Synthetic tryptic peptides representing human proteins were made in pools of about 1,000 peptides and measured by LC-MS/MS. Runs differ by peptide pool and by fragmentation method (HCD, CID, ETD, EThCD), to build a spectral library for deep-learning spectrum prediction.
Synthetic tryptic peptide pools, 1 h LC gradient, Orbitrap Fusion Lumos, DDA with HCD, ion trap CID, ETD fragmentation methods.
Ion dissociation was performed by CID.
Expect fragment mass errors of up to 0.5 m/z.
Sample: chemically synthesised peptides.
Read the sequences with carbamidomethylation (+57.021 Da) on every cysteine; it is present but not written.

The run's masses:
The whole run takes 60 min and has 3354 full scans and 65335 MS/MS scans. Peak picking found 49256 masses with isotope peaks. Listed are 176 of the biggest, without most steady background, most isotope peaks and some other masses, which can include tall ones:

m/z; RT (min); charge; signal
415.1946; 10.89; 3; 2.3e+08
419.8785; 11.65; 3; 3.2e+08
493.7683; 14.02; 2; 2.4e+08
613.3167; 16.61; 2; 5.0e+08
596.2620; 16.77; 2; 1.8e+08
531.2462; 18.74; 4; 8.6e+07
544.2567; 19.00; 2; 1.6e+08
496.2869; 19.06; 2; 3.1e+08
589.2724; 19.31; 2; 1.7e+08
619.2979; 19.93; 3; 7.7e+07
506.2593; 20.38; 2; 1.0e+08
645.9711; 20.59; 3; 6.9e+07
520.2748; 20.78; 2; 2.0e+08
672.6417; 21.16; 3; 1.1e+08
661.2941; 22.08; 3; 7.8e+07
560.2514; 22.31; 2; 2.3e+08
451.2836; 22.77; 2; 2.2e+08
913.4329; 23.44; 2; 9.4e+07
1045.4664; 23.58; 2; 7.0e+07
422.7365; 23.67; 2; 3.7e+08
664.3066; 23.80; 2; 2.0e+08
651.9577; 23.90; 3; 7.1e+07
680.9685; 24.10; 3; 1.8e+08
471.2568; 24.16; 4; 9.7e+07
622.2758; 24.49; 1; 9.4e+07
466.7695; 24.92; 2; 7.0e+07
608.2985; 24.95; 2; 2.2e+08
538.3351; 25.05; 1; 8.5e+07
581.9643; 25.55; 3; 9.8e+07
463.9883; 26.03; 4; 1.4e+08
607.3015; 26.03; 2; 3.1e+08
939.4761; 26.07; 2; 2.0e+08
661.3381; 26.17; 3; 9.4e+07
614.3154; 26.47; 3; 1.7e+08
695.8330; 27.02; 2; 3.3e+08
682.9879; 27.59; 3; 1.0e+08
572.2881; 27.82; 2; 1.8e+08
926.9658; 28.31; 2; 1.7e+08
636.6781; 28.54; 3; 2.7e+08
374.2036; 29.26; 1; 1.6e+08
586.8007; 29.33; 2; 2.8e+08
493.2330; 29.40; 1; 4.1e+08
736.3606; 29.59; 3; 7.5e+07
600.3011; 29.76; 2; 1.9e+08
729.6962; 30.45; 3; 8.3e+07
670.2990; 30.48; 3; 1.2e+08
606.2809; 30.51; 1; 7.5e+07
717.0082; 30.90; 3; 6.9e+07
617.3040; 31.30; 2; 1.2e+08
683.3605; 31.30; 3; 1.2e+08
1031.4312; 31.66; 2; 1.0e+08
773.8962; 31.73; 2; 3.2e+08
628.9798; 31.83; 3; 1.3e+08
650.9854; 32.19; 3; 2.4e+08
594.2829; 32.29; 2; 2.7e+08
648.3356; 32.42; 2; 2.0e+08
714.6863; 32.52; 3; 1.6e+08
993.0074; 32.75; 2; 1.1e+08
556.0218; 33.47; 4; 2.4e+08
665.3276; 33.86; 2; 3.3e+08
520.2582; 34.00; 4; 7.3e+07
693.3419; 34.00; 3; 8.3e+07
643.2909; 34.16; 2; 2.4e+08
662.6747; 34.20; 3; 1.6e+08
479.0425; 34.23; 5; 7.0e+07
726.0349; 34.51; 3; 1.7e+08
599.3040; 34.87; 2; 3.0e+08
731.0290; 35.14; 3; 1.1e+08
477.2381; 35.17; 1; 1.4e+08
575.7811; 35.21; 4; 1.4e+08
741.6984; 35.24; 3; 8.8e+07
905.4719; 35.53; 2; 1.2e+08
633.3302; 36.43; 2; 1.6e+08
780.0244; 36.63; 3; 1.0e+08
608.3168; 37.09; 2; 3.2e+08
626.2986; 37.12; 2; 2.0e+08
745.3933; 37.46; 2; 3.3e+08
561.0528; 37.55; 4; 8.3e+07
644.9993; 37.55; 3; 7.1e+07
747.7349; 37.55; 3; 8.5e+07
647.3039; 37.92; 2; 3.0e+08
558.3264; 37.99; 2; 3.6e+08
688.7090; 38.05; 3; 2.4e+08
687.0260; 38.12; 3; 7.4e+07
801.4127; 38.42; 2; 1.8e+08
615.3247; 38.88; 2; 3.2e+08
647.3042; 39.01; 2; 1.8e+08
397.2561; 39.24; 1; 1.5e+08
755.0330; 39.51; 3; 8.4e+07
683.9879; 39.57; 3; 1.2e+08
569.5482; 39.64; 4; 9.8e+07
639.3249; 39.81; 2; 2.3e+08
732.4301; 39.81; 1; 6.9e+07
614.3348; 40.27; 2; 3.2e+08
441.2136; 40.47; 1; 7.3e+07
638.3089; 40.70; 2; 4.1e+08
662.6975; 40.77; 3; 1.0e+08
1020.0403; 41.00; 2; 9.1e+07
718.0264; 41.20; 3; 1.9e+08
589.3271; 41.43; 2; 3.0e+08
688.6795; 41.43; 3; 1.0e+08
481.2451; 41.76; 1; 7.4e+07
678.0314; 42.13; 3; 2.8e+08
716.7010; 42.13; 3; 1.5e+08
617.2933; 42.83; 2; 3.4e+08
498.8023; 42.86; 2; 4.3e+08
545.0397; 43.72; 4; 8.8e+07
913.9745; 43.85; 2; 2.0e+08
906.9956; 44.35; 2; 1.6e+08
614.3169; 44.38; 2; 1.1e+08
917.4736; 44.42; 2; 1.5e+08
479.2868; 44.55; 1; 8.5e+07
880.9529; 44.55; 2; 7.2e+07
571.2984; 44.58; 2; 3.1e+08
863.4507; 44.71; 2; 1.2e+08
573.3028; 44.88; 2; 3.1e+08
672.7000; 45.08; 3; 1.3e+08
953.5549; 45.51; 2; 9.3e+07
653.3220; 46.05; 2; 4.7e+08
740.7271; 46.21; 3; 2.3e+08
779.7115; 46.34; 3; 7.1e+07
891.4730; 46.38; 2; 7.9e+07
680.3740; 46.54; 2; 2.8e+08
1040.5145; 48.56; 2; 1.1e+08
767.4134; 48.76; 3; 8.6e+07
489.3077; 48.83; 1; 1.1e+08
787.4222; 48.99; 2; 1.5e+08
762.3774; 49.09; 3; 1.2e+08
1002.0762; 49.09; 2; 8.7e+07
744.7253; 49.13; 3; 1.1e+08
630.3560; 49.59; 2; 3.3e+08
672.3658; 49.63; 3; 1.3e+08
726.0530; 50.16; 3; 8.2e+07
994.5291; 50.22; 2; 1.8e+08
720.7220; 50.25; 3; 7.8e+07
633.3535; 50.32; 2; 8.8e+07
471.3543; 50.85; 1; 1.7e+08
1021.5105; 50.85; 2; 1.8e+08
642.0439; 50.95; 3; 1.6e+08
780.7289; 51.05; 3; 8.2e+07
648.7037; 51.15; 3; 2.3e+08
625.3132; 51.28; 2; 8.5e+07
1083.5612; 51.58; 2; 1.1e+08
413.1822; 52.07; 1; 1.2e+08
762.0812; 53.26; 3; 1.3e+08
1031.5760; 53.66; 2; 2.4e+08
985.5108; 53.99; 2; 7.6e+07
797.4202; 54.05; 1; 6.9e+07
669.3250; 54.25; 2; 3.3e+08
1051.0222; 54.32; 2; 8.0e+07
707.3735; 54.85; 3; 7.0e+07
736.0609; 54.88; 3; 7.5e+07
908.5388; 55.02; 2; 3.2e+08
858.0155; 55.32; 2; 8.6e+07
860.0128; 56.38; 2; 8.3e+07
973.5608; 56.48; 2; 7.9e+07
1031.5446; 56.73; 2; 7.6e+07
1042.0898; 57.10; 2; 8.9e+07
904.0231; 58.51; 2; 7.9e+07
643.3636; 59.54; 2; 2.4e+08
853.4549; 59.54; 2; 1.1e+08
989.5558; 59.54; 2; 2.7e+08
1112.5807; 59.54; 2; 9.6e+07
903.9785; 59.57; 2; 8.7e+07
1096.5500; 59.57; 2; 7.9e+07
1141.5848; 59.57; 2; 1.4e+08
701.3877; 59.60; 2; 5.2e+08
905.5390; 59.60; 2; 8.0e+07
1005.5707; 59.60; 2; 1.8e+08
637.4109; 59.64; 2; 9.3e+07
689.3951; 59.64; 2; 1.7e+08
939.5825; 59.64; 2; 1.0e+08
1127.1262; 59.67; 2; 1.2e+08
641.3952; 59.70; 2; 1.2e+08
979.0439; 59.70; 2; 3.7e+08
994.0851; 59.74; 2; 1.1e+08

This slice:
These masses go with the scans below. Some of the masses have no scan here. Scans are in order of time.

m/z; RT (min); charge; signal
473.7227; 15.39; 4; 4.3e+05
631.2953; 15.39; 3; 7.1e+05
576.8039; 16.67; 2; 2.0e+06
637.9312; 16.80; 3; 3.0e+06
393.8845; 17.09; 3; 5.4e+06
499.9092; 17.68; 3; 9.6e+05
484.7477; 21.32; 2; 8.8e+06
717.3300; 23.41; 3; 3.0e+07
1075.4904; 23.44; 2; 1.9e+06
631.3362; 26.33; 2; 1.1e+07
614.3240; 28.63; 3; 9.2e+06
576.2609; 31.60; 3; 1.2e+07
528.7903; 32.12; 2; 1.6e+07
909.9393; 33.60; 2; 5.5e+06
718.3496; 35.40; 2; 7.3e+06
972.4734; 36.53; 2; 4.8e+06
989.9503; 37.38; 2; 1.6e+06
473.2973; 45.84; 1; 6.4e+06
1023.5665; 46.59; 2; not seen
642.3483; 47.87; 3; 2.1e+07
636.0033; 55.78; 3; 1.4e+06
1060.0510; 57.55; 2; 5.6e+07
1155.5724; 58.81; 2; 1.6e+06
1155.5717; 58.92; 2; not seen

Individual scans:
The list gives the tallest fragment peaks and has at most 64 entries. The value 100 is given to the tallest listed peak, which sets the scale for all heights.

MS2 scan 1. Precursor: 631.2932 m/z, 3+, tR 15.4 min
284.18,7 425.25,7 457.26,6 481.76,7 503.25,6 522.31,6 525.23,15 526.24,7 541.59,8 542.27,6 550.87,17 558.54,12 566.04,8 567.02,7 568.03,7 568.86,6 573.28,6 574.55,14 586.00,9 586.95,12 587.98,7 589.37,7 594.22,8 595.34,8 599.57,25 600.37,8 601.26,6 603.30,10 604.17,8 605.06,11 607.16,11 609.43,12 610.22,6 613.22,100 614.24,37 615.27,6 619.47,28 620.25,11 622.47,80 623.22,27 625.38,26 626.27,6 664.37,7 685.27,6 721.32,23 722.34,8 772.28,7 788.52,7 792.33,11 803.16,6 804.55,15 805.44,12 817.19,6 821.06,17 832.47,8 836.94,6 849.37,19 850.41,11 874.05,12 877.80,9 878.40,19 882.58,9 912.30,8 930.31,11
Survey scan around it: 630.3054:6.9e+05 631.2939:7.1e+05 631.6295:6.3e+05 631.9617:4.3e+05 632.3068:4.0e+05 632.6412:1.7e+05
Marked peaks: 625.38 p-H2O+++; 721.32 y7; 849.37 y9; 878.40 y17++; 550.87 b10++; 821.06 y16++; 525.23 b4 or y11++; 607.16 y5; 930.31 b8; 792.33 y8; 850.41 y9 iso1; 722.34 y7 iso1; 912.30 b8-H2O; 284.18 y2; 425.25 y9++; 664.37 y6; 481.76 y10++; 685.27 b5; 522.31 b9++; 503.25 y4-NH3
Proposed sequence: HNCLCTGSLGAGGSVHHK (secure, 99%)

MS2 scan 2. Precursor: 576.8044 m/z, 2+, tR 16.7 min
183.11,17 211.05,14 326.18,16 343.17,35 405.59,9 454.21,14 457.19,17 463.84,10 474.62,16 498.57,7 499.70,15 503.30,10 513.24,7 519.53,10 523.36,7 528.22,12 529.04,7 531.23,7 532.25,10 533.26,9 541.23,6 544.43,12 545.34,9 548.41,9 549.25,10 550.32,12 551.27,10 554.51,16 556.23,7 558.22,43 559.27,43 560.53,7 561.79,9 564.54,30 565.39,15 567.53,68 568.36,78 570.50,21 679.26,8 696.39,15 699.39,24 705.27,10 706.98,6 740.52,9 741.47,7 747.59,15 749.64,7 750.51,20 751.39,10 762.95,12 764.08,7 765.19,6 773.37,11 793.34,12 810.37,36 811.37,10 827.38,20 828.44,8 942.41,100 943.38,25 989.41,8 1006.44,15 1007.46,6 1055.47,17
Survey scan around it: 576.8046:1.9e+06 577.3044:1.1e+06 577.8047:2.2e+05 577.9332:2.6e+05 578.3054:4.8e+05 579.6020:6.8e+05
Marked peaks: 942.41 y8; 567.53 p-H2O++; 810.37 b7; 343.17 y3; 943.38 y8 iso1; 699.39 y6; 827.38 y7; 183.11 a2; 457.19 y4; 1055.47 y9; 326.18 b3 or y3-NH3; 696.39 b6; 1006.44 b9; 211.05 b2; 454.21 b4; 528.22 y9++; 793.34 b7-NH3; 811.37 b7 iso1; 679.26 b6-NH3; 828.44 y7 iso1; 989.41 b9-NH3; 1007.46 b9 iso1
Proposed sequence: PLDQNQNPVK (secure, 99%)

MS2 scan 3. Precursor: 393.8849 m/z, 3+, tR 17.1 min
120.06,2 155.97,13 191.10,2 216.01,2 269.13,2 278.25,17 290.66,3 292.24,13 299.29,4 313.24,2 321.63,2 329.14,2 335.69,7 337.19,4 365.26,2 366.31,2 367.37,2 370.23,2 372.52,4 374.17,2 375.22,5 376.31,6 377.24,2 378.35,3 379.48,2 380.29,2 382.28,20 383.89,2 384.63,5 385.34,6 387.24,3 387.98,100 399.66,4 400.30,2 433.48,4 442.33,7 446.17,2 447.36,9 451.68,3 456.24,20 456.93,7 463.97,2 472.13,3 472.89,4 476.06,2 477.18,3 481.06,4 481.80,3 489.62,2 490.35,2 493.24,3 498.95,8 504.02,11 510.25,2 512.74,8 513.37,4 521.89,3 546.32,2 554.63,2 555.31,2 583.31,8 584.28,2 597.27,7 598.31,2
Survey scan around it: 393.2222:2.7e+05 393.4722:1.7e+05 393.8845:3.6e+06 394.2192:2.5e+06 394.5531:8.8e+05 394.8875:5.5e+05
Marked peaks: 387.98 p-H2O+++; 456.24 b8++; 382.28 y3; 155.97 y1; 292.24 b5++; 504.02 b9-H2O++; 447.36 b8-H2O++; 512.74 b9++; 583.31 b5; 597.27 y5; 335.69 b6++; 375.22 b3; 299.29 y5++; 399.66 b7++; 493.24 y4-NH3; 191.10 a2; 598.31 y5 iso1; 584.28 b5 iso1
Proposed sequence: AFRAHSQLIH (secure, 99%)

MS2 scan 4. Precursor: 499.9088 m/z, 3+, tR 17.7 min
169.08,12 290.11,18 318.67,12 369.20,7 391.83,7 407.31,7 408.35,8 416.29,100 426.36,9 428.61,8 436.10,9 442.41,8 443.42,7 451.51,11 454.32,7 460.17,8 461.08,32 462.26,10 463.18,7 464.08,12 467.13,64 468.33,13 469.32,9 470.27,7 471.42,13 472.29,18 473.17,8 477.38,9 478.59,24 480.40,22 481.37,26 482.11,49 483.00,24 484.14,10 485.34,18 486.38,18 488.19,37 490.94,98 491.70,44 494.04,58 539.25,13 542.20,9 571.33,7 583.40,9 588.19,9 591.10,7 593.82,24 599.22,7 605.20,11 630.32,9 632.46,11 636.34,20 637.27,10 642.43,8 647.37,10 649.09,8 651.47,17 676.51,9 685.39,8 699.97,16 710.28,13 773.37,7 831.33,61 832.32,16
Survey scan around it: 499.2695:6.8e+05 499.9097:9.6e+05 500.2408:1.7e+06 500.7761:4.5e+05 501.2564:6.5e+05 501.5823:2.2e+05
Marked peaks: 467.13 y14+++; 494.04 p-H2O+++; 482.11 y4; 593.82 y12++ or b13++; 480.40 b10++; 636.34 y6; 651.47 y13++; 699.97 y14++; 539.25 y5; 471.42 y9++ or b10-H2O++; 318.67 y6++; 169.08 a2; 637.27 y6 iso1; 642.43 y13-H2O++
Proposed sequence: VPDSASGM(ox)TPGLGHR (secure, 99%)

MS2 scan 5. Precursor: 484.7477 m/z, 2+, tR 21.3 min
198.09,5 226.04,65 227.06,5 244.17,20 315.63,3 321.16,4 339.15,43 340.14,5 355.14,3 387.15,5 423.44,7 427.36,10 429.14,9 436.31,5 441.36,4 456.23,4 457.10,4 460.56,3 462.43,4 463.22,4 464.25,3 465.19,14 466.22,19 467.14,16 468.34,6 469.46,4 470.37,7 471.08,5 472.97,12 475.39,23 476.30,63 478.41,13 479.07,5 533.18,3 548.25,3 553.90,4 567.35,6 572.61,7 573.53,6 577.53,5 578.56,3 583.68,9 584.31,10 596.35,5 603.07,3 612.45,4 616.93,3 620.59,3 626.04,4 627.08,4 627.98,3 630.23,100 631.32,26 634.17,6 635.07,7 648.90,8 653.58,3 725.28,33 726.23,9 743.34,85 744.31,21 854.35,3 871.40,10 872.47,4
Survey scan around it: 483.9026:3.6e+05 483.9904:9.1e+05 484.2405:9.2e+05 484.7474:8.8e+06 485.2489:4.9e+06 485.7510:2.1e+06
Marked peaks: 630.23 y5; 743.34 y6; 226.04 b2; 339.15 b3; 725.28 b6; 631.32 y5 iso1; 744.31 y6 iso1; 244.17 y2; 871.40 y7; 427.36 y7-H2O++; 726.23 b6 iso1; 198.09 a2; 596.35 b5; 872.47 y7 iso1; 321.16 b3-H2O; 315.63 y5++; 355.14 y3-H2O; 854.35 y7-NH3; 533.18 y4
Proposed sequence: PQLPCEPK (secure, 99%)

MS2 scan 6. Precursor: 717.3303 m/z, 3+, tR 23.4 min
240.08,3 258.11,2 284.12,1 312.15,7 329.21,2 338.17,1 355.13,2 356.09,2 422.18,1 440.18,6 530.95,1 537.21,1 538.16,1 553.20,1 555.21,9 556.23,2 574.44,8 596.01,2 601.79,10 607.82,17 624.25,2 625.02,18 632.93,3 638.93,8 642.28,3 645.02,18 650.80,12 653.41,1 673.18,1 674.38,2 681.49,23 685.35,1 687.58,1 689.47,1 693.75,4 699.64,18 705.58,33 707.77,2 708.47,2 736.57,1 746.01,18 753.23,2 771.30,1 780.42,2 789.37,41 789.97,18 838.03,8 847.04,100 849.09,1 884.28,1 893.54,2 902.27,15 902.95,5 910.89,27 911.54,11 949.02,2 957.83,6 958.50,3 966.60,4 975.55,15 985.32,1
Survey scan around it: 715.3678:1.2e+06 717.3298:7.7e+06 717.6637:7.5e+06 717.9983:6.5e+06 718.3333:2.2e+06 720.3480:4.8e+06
Marked peaks: 847.04 y14++; 789.37 b7 or y13++; 910.89 y15++; 681.49 y11++; 746.01 y12++; 625.02 y10++; 607.82 y15+++; 975.55 y16++; 650.80 y16+++; 555.21 b5-H2O; 574.44 y9++; 838.03 y14-H2O++; 312.15 b3-H2O; 440.18 b4-H2O; 966.60 y16-H2O++; 642.28 b6-H2O; 780.42 y13-H2O++; 556.23 b5-H2O iso1
Proposed sequence: EAEQDSELTSEEEQERLK (secure, 99%)

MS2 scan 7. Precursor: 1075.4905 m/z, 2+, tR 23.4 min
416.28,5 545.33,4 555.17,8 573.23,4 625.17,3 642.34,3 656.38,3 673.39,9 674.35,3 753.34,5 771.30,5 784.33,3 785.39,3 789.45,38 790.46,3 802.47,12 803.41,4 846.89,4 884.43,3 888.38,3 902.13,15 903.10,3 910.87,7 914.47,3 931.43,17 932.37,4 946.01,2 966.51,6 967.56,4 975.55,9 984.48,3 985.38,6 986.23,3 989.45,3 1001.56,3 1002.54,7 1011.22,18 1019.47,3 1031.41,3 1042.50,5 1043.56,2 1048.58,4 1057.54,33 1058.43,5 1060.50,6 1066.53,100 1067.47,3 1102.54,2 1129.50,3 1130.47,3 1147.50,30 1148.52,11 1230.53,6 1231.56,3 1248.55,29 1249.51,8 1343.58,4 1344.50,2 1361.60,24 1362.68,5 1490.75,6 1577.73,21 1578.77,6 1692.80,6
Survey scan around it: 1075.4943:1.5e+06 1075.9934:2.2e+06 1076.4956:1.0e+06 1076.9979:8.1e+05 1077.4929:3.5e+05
The same neutral mass as scan 6, in a different charge state and at about the same time. Recurring here: that scan's y14++, y15++ and y16++.
Marked peaks: 1066.53 p-H2O++; 789.45 y13++ or b7; 1147.50 y9; 1248.55 y10; 1361.60 y11; 1577.73 y13; 1011.22 y17++; 931.43 y7; 902.13 y15-H2O++; 802.47 y6; 1148.52 y9 iso1; 673.39 y5; 975.55 y16++; 1249.51 y10 iso1; 555.17 b5-H2O; 910.87 y15++; 1060.50 y8; 1692.80 y14; 985.38 b9-H2O; 1230.53 y10-H2O; 1490.75 y12; 1578.77 y13 iso1; 1362.68 y11 iso1; 416.28 y3; 771.30 b7-H2O; 1042.50 y8-H2O; 545.33 y4; 803.41 y6 iso1; 932.37 y7 iso1; 573.23 b5; 1343.58 y11-H2O; 846.89 y14++; 884.43 b8-H2O; 674.35 y5 iso1; 1129.50 y9-H2O; 785.39 y6-NH3; 642.34 b6-H2O; 656.38 y5-NH3; 914.47 y7-NH3; 986.23 b9-H2O iso1; 784.33 y6-H2O; 1344.50 y11-H2O iso1
Proposed sequence: EAEQDSELTSEEEQERLK (secure, 99%)

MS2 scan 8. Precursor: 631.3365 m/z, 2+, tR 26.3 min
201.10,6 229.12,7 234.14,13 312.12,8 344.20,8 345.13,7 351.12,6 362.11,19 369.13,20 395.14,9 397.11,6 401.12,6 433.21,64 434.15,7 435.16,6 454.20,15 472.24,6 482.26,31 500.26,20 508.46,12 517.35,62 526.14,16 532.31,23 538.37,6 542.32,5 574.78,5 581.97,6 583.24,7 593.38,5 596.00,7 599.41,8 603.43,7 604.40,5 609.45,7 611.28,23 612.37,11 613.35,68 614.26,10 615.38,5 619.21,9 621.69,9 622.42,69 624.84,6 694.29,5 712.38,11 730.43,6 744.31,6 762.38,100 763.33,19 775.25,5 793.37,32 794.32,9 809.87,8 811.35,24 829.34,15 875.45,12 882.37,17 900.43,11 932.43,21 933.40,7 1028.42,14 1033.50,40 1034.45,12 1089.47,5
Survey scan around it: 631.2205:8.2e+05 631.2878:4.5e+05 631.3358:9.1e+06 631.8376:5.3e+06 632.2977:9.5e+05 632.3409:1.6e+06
Marked peaks: 762.38 y7; 622.42 p-H2O++; 433.21 y4; 517.35 y10++; 1033.50 y10; 482.26 b5-H2O; 811.35 b8-H2O; 532.31 y5; 611.28 b6-H2O; 932.43 y9; 369.13 b4-H2O; 500.26 b5; 763.33 y7 iso1; 362.11 y3; 882.37 b9-H2O; 829.34 b8; 1028.42 b10; 234.14 y2; 1034.45 y10 iso1; 875.45 y8; 508.46 y10-H2O++; 900.43 b9; 712.38 b7-H2O; 612.37 b6-H2O iso1; 312.12 b3-H2O; 344.20 y3-H2O; 229.12 b2; 933.40 y9 iso1; 434.15 y4 iso1; 472.24 a5; 201.10 a2; 730.43 b7; 744.31 y7-H2O
Proposed sequence: EVTGLETVAQSK (secure, 99%)

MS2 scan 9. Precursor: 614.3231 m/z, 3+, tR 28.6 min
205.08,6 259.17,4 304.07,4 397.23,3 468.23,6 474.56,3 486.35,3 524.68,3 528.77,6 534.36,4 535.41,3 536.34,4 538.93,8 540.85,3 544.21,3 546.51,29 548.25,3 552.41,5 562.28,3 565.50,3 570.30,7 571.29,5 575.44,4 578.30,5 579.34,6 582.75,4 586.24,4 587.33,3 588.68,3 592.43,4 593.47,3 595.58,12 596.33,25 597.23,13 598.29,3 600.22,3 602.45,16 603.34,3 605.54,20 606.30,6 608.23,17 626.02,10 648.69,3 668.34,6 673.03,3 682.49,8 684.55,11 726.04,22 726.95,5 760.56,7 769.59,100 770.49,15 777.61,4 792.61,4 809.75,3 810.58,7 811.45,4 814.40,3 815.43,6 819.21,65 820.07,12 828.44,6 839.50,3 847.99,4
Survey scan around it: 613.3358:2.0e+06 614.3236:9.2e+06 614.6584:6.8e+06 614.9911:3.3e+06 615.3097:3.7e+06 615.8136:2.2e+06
Marked peaks: no assignments
Proposed sequence: none found

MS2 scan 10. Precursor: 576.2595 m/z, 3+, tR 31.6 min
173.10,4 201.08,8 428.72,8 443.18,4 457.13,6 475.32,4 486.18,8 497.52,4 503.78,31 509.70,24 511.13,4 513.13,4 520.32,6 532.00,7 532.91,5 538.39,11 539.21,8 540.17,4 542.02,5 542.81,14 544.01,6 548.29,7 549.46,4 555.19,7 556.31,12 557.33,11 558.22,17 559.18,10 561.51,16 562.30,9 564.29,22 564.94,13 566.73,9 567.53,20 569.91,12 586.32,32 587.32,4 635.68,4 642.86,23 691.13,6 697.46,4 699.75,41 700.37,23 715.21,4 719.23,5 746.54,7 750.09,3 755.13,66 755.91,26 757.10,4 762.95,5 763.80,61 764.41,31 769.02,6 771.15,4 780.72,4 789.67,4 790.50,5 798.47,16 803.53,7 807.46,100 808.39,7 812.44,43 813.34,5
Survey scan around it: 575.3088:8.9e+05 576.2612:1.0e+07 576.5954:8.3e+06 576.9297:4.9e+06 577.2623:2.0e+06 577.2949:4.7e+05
Marked peaks: 807.46 y14++; 763.80 y13++; 699.75 y12++; 586.32 y10++; 509.70 y13+++; 642.86 y11++; 798.47 y14-H2O++; 542.81 y9++; 556.31 b5; 538.39 b5-H2O; 201.08 b2; 486.18 y8++; 428.72 y7++; 457.13 y4; 769.02 b13++; 719.23 y6; 443.18 b4
Proposed sequence: LSQNLSLDHFDEHGD (secure, 99%)

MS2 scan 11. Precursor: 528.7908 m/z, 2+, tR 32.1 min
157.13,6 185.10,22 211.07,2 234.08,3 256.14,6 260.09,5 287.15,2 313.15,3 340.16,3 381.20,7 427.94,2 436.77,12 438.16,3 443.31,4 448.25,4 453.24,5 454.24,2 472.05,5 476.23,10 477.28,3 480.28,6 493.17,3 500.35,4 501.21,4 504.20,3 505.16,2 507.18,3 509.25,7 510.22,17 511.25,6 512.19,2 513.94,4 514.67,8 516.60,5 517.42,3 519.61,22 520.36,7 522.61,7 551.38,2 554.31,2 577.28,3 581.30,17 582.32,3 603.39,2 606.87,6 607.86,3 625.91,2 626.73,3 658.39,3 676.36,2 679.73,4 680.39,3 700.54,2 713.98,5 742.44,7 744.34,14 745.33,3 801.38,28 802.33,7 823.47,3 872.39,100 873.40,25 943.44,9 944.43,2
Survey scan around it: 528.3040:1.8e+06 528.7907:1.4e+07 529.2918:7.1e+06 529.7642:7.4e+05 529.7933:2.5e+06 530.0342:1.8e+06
Marked peaks: 872.39 y8; 801.38 y7; 873.40 y8 iso1; 519.61 p-H2O++; 185.10 b2; 581.30 y5; 744.34 y6; 436.77 y8++; 476.23 b5; 943.44 y9; 802.33 y7 iso1; 381.20 y3; 157.13 a2; 256.14 b3; 480.28 y4; 448.25 a5; 658.39 b7-H2O; 582.32 y5 iso1; 745.33 y6 iso1; 313.15 b4; 577.28 b6; 823.47 b8; 234.08 y2; 477.28 b5 iso1; 676.36 b7; 944.43 y9 iso1
Proposed sequence: LAAGYTVFSK (secure, 99%)

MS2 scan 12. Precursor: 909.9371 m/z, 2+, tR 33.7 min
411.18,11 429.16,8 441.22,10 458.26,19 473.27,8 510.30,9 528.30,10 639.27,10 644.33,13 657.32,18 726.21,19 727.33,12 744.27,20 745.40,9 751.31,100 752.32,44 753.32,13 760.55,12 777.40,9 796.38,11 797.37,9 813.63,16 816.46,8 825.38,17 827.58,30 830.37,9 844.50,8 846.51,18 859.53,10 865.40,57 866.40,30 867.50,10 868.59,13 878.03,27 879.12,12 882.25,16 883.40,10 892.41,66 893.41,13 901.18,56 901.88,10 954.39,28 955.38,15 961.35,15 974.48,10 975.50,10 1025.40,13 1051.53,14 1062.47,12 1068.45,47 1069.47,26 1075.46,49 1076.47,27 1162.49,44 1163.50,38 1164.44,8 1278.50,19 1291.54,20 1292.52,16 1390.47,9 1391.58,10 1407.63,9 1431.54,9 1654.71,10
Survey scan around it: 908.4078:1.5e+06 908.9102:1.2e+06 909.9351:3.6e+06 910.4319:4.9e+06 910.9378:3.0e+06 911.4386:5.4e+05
Marked peaks: 751.31 y6; 865.40 y7; 901.18 p-H2O++; 1075.46 y9; 1068.45 b10; 1162.49 y10; 752.32 y6 iso1; 1163.50 y10 iso1; 866.40 y7 iso1; 954.39 b9; 1076.47 y9 iso1; 1069.47 b10 iso1; 744.27 b7; 1291.54 y11; 726.21 b7-H2O; 657.32 b6; 1292.52 y11 iso1; 961.35 y8-NH3; 955.38 b9 iso1; 1051.53 b10-NH3; 760.55 y13++; 411.18 b4-H2O; 639.27 b6-H2O; 528.30 b5; 745.40 b7 iso1; 1390.47 y12; 429.16 b4
Proposed sequence: EVAEVESPLNPSCKIM(ox) (secure, 99%)

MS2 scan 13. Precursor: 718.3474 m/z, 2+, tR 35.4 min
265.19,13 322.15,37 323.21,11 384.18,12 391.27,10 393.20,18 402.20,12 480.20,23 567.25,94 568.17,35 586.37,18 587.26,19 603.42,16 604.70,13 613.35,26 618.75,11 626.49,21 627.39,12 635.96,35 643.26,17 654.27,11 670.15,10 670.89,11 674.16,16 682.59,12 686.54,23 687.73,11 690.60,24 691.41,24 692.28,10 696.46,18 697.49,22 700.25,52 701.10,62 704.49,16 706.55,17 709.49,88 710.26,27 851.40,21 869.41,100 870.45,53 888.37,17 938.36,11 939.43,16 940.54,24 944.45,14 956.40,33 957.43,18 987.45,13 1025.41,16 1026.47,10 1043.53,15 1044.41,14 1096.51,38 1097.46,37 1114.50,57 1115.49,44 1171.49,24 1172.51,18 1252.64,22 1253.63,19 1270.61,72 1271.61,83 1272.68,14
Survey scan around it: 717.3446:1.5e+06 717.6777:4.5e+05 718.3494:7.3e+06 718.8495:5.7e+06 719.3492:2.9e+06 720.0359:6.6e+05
Marked peaks: 869.41 b8; 567.25 y6; 709.49 p-H2O++; 1270.61 b13; 1114.50 b11; 870.45 b8 iso1; 1115.49 b11 iso1; 1096.51 b11-H2O; 322.15 y3; 635.96 b13++; 568.17 y6 iso1; 956.40 b9; 1171.49 b12; 480.20 y5; 1252.64 b13-H2O; 851.40 b8-H2O; 1253.63 b13-H2O iso1; 1172.51 b12 iso1; 393.20 y4; 586.37 b12++; 957.43 b9 iso1; 888.37 y9; 1025.41 b10-H2O; 603.42 y12++; 1043.53 b10; 987.45 y10; 265.19 y2; 938.36 b9-H2O; 1026.47 b10-H2O iso1
Proposed sequence: ETAFVHAISSAGVM(ox) (secure, 99%)

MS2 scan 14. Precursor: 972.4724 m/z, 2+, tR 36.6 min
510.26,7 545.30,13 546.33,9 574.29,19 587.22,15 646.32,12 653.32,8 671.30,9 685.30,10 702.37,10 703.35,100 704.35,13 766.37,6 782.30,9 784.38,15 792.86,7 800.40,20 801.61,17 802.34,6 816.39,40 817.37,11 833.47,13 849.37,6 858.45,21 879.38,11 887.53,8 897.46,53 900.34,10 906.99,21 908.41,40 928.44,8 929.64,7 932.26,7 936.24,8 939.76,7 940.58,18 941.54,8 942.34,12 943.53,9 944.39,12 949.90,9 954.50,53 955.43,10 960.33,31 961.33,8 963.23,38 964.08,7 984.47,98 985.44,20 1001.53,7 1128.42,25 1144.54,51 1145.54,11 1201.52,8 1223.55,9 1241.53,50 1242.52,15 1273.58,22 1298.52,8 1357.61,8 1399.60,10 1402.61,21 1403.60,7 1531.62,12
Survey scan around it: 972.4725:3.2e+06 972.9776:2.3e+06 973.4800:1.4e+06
Marked peaks: 703.35 y6; 984.47 y9; 1144.54 y10; 1241.53 b11; 816.39 y7; 908.41 y16++; 963.23 p-H2O++; 960.33 b8; 1128.42 b10; 1273.58 y11; 858.45 y15++; 1402.61 y12; 906.99 b16++; 800.40 b7; 985.44 y9 iso1; 1242.52 b11 iso1; 704.35 y6 iso1; 545.30 y4; 1531.62 y13; 942.34 b8-H2O; 646.32 y5; 1145.54 y10 iso1; 817.37 y7 iso1; 685.30 y6-H2O; 1399.60 b13; 671.30 b6; 782.30 b7-H2O; 1223.55 b11-H2O; 943.53 b8-H2O iso1; 1298.52 b12; 653.32 b6-H2O; 961.33 b8 iso1; 887.53 y8; 932.26 a8; 792.86 y14-H2O++; 1403.60 y12 iso1; 849.37 y15-H2O++; 802.34 y14++; 766.37 y13++
Proposed sequence: EVLAEEECPALGTQERL (secure, 99%)

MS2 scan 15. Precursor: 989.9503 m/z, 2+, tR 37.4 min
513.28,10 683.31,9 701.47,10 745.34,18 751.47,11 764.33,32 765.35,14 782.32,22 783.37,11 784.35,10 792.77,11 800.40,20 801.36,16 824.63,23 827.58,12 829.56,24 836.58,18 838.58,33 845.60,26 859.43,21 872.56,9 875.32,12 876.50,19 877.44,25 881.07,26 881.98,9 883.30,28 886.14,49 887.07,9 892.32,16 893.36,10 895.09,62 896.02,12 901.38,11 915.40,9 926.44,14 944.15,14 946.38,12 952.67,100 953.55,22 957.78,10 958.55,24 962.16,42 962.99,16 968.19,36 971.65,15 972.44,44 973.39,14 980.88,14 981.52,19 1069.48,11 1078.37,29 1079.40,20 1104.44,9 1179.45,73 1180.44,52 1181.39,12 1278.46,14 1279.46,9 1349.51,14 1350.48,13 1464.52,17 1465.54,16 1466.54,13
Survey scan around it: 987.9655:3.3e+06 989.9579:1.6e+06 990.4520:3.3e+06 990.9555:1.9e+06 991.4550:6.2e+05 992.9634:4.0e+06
Marked peaks: 952.67 b17++; 1179.45 y9; 895.09 b16++; 1180.44 y9 iso1; 838.58 b15++; 764.33 y6; 1078.37 y8; 782.32 b9-H2O or y13++; 800.40 b9; 1079.40 y8 iso1; 876.50 y15++; 1464.52 y12; 1465.54 y12 iso1; 892.32 y7; 1278.46 y10; 980.88 p-H2O++; 765.35 y6 iso1; 1349.51 y11; 1350.48 y11 iso1; 875.32 y7-NH3; 901.38 b10; 1069.48 b11-H2O; 893.36 y7 iso1; 701.47 b8; 683.31 b8-H2O; 1279.46 y10 iso1
Proposed sequence: VAGSTVDAVTWQHCYIDG (secure, 99%)

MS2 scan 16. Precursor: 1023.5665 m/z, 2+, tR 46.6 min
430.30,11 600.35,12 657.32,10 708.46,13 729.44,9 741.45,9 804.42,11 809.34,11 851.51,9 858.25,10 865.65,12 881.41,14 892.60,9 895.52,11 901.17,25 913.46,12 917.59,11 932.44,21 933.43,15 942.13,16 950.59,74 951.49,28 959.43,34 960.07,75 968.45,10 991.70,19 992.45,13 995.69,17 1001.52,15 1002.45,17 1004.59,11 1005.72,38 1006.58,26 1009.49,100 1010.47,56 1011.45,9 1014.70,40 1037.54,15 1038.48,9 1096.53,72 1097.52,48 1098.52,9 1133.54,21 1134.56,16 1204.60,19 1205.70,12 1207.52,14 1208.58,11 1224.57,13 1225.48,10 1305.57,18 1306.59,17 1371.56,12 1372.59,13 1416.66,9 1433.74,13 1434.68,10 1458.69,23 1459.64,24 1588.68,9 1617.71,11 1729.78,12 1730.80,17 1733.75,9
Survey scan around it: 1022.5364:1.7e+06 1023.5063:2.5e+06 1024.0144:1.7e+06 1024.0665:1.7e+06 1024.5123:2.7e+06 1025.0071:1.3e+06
Marked peaks: 1014.70 p-H2O++; 1133.54 y10; 1204.60 y11; 1305.57 y12; 1306.59 y12 iso1; 1134.56 y10 iso1; 1433.74 y13; 1729.78 b16; 913.46 b9; 1205.70 y11 iso1; 600.35 y6; 895.52 b9-H2O; 1004.59 y9; 430.30 y4; 1434.68 y13 iso1; 1416.66 y13-NH3; 729.44 y7; 741.45 b7
Proposed sequence: AITLTLQTAEM(ox)QEGLLAVK (probable, 90%)

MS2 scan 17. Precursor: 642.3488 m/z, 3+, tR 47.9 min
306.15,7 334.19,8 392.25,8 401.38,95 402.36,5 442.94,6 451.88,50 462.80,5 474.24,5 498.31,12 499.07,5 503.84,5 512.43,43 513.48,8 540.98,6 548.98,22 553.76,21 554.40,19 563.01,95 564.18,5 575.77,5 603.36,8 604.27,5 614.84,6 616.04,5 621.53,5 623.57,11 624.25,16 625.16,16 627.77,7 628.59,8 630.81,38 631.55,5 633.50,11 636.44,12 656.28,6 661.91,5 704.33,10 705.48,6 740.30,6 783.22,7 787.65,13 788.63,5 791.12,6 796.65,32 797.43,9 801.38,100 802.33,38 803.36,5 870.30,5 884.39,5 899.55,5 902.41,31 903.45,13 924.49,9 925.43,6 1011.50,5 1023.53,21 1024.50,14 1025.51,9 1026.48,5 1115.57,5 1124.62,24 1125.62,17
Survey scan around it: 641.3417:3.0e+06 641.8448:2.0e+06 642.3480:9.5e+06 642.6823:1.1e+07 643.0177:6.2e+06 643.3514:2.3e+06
Marked peaks: 801.38 y7; 563.01 b10++; 401.38 y7++; 451.88 y8++; 512.43 b9++; 802.33 y7 iso1; 796.65 y15++; 902.41 y8; 1124.62 b10; 548.98 y10-H2O++; 1023.53 b9; 553.76 b10-H2O++; 1125.62 b10 iso1; 624.25 b5-NH3; 1024.50 b9 iso1; 903.45 y8 iso1; 787.65 y15-H2O++; 636.44 p-H2O+++; 704.33 y6; 924.49 b8; 603.36 y5; 334.19 b2; 306.15 a2; 925.43 b8 iso1; 791.12 b14++; 884.39 y8-H2O; 474.24 y4; 661.91 b12++; 462.80 b8++
Proposed sequence: WFLGHLGLVTPTEEGLR (secure, 99%)

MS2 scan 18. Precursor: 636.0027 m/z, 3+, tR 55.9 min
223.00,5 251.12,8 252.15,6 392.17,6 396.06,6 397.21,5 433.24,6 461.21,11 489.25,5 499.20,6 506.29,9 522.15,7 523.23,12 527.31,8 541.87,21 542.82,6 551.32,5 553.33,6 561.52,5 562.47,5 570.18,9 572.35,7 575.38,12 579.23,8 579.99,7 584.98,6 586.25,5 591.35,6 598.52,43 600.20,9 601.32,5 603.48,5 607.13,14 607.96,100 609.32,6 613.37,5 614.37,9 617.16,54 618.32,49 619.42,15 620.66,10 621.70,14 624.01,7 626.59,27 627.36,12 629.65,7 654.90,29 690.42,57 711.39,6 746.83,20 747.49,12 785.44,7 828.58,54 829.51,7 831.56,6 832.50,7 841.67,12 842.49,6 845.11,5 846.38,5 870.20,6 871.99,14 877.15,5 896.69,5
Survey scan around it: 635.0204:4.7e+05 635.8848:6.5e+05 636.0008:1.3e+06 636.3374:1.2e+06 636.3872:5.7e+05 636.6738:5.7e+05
Marked peaks: 690.42 y13++; 828.58 y15++; 598.52 y11++; 654.90 y12++; 541.87 y10++; 746.83 y14++; 871.99 y16++; 506.29 y9++; 251.12 b2; 527.31 b4; 711.39 b6; 609.32 y5; 591.35 y5-H2O
Proposed sequence: YSYIALIAM(ox)AIAHAPER (secure, 99%)

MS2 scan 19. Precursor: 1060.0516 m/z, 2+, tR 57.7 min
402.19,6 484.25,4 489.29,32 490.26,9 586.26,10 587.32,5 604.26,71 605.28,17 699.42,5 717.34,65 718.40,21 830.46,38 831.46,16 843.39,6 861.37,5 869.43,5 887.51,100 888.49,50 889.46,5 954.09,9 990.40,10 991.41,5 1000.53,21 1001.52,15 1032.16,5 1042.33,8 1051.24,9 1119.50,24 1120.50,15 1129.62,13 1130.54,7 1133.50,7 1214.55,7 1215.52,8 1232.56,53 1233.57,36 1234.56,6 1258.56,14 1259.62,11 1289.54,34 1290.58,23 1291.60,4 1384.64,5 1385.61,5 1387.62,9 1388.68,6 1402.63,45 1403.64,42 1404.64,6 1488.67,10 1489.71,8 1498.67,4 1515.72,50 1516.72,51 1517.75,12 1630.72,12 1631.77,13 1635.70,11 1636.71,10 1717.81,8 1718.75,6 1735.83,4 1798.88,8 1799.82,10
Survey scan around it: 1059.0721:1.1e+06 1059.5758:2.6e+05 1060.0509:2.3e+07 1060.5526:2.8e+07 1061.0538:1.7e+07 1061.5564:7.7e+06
Marked peaks: 887.51 y8; 604.26 y5; 717.34 y6; 1232.56 b11; 1516.72 b14 iso1; 888.49 y8 iso1; 1515.72 b14; 1402.63 b13; 1403.64 b13 iso1; 830.46 y7; 1233.57 b11 iso1; 1289.54 b12; 489.29 y4; 1119.50 b10; 1290.58 b12 iso1; 718.40 y6 iso1; 1000.53 y9; 605.28 y5 iso1; 831.46 y7 iso1; 1001.52 y9 iso1; 1120.50 b10 iso1; 1258.56 y11; 1631.77 b15 iso1; 1129.62 y10; 1630.72 b15; 1635.70 y14; 1259.62 y11 iso1; 1636.71 y14 iso1; 990.40 b9; 1488.67 y13; 586.26 y5-H2O; 1799.82 b17-H2O iso1; 490.26 y4 iso1; 1387.62 y12; 1051.24 p-H2O++; 1798.88 b17-H2O; 1489.71 y13 iso1; 1215.52 b11-NH3; 1130.54 y10 iso1; 1214.55 b11-H2O; 1388.68 y12 iso1; 402.19 y3; 843.39 b8-H2O; 861.37 b8; 869.43 y8-H2O; 1385.61 b13-NH3; 699.42 y6-H2O; 1384.64 b13-H2O; 991.41 b9 iso1; 484.25 b5
Proposed sequence: DVAVVFTEEELGLLDSVQR (probable, 95%)

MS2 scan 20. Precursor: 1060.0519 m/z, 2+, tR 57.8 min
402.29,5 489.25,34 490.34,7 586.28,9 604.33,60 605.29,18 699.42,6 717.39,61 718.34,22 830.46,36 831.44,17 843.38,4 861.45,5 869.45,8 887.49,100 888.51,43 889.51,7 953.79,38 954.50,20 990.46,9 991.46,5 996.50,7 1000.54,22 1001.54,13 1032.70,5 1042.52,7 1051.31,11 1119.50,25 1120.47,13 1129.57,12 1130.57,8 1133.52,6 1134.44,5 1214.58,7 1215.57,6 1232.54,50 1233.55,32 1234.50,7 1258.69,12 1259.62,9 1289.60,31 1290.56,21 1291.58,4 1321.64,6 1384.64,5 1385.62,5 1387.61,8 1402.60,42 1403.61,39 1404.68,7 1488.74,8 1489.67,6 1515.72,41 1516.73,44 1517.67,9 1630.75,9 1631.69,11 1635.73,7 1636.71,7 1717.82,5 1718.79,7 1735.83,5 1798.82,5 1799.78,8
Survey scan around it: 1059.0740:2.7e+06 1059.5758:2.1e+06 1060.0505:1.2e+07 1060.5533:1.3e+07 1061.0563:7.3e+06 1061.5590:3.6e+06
The same precursor as scan 19 and at about the same time. Recurring here: that scan's y7, y8, y9, y10, y11, y12, y13 and y14.
Marked peaks: 887.49 y8; 717.39 y6; 604.33 y5; 1232.54 b11; 1516.73 b14 iso1; 888.51 y8 iso1; 1402.60 b13; 1515.72 b14; 1403.61 b13 iso1; 830.46 y7; 489.25 y4; 1233.55 b11 iso1; 1289.60 b12; 1119.50 b10; 1000.54 y9; 718.34 y6 iso1; 1290.56 b12 iso1; 605.29 y5 iso1; 831.44 y7 iso1; 1001.54 y9 iso1; 1120.47 b10 iso1; 1129.57 y10; 1258.69 y11; 1631.69 b15 iso1; 1051.31 p-H2O++; 586.28 y5-H2O; 1630.75 b15; 1259.62 y11 iso1; 990.46 b9; 1130.57 y10 iso1; 1488.74 y13; 1387.61 y12; 869.45 y8-H2O; 1635.73 y14; 1214.58 b11-H2O; 1636.71 y14 iso1; 490.34 y4 iso1; 699.42 y6-H2O; 1489.67 y13 iso1; 402.29 y3; 1798.82 b17-H2O; 991.46 b9 iso1; 1385.62 b13-NH3; 1384.64 b13-H2O; 861.45 b8; 843.38 b8-H2O
Proposed sequence: DVAVVFTEEELGLLDSVQR (probable, 95%)

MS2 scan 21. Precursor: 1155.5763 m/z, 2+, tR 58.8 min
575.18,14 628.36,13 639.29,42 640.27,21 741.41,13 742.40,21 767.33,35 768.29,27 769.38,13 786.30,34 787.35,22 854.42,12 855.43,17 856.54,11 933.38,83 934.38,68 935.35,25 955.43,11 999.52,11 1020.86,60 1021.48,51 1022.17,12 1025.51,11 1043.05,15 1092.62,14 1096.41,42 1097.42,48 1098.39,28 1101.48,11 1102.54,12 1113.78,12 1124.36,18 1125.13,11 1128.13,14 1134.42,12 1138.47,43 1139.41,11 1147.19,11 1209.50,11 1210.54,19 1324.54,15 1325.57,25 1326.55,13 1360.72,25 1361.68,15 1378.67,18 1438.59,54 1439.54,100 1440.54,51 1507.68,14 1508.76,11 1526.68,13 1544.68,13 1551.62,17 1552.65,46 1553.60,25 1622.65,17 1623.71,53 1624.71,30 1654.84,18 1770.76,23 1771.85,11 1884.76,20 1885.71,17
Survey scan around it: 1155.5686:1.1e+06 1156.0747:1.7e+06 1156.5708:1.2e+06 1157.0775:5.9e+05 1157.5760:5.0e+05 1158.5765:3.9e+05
Marked peaks: 933.38 y7; 1438.59 y11; 1096.41 y8; 639.29 y5; 767.33 y12-H2O++; 786.30 y6; 1360.72 b12-NH3; 787.35 y6 iso1; 742.40 b7-NH3; 640.27 y5 iso1; 1654.84 b14-NH3; 855.43 b8-NH3; 1551.62 y12; 1622.65 y13; 1361.68 b12-NH3 iso1; 1324.54 y10; 1507.68 b13-NH3; 741.41 b7-H2O; 854.42 b8-H2O; 1101.48 b10; 1508.76 b13-NH3 iso1; 1209.50 y9; 856.54 b8-NH3 iso1
Proposed sequence: IITVNFAINDLYFFSEM(ox)EK (secure, 99%)

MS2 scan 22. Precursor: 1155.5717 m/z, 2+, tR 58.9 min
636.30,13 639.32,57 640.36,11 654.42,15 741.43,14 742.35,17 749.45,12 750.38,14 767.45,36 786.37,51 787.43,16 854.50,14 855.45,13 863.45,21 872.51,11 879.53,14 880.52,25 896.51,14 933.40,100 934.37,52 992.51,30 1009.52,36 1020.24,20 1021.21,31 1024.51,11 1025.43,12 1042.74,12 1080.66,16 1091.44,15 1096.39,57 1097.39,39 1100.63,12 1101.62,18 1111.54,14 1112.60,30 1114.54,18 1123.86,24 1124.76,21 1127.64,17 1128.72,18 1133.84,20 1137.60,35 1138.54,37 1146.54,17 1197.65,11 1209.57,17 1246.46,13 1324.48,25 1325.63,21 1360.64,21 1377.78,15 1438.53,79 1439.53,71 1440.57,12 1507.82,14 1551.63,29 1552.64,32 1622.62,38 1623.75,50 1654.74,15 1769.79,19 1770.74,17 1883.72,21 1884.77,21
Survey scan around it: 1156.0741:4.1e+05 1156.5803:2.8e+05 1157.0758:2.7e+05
Same precursor as scan 21 and at about the same time. The peaks in common include that scan's y6, y7, y8, y9, y10, y11, y12 and y13.
Marked peaks: 933.40 y7; 1438.53 y11; 1439.53 y11 iso1; 1096.39 y8; 639.32 y5; 934.37 y7 iso1; 786.37 y6; 1097.39 y8 iso1; 1622.62 y13; 1552.64 y12 iso1; 1551.63 y12; 1324.48 y10; 1883.72 y15; 1325.63 y10 iso1; 1360.64 b12-NH3; 1884.77 y15 iso1; 1769.79 y14; 1101.62 b10; 742.35 b7-NH3; 1770.74 y14 iso1; 1146.54 p-H2O++; 1209.57 y9; 787.43 y6 iso1; 1377.78 b12; 1654.74 b14-NH3; 741.43 b7-H2O; 854.50 b8-H2O; 1507.82 b13-NH3; 1042.74 y17++; 872.51 b8; 640.36 y5 iso1; 1197.65 b11-NH3
Proposed sequence: IITVNFAINDLYFFSEM(ox)EK (secure, 99%)

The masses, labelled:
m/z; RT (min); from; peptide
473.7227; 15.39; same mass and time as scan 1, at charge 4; HNCLCTGSLGAGGSVHHK
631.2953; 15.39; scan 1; HNCLCTGSLGAGGSVHHK
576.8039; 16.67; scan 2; PLDQNQNPVK
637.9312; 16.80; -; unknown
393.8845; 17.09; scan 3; AFRAHSQLIH
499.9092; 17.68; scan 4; VPDSASGM(ox)TPGLGHR
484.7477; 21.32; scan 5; PQLPCEPK
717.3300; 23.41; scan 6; EAEQDSELTSEEEQERLK
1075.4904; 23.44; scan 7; EAEQDSELTSEEEQERLK
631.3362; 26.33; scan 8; EVTGLETVAQSK
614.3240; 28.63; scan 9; unknown
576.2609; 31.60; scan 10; LSQNLSLDHFDEHGD
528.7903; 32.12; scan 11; LAAGYTVFSK
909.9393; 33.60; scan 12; EVAEVESPLNPSCKIM(ox)
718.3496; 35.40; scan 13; ETAFVHAISSAGVM(ox)
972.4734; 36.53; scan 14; EVLAEEECPALGTQERL
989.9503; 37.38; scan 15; VAGSTVDAVTWQHCYIDG
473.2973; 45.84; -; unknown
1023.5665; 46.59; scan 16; AITLTLQTAEM(ox)QEGLLAVK
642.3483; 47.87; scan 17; WFLGHLGLVTPTEEGLR
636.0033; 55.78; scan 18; YSYIALIAM(ox)AIAHAPER
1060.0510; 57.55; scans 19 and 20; DVAVVFTEEELGLLDSVQR
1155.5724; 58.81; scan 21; IITVNFAINDLYFFSEM(ox)EK
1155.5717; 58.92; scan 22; IITVNFAINDLYFFSEM(ox)EK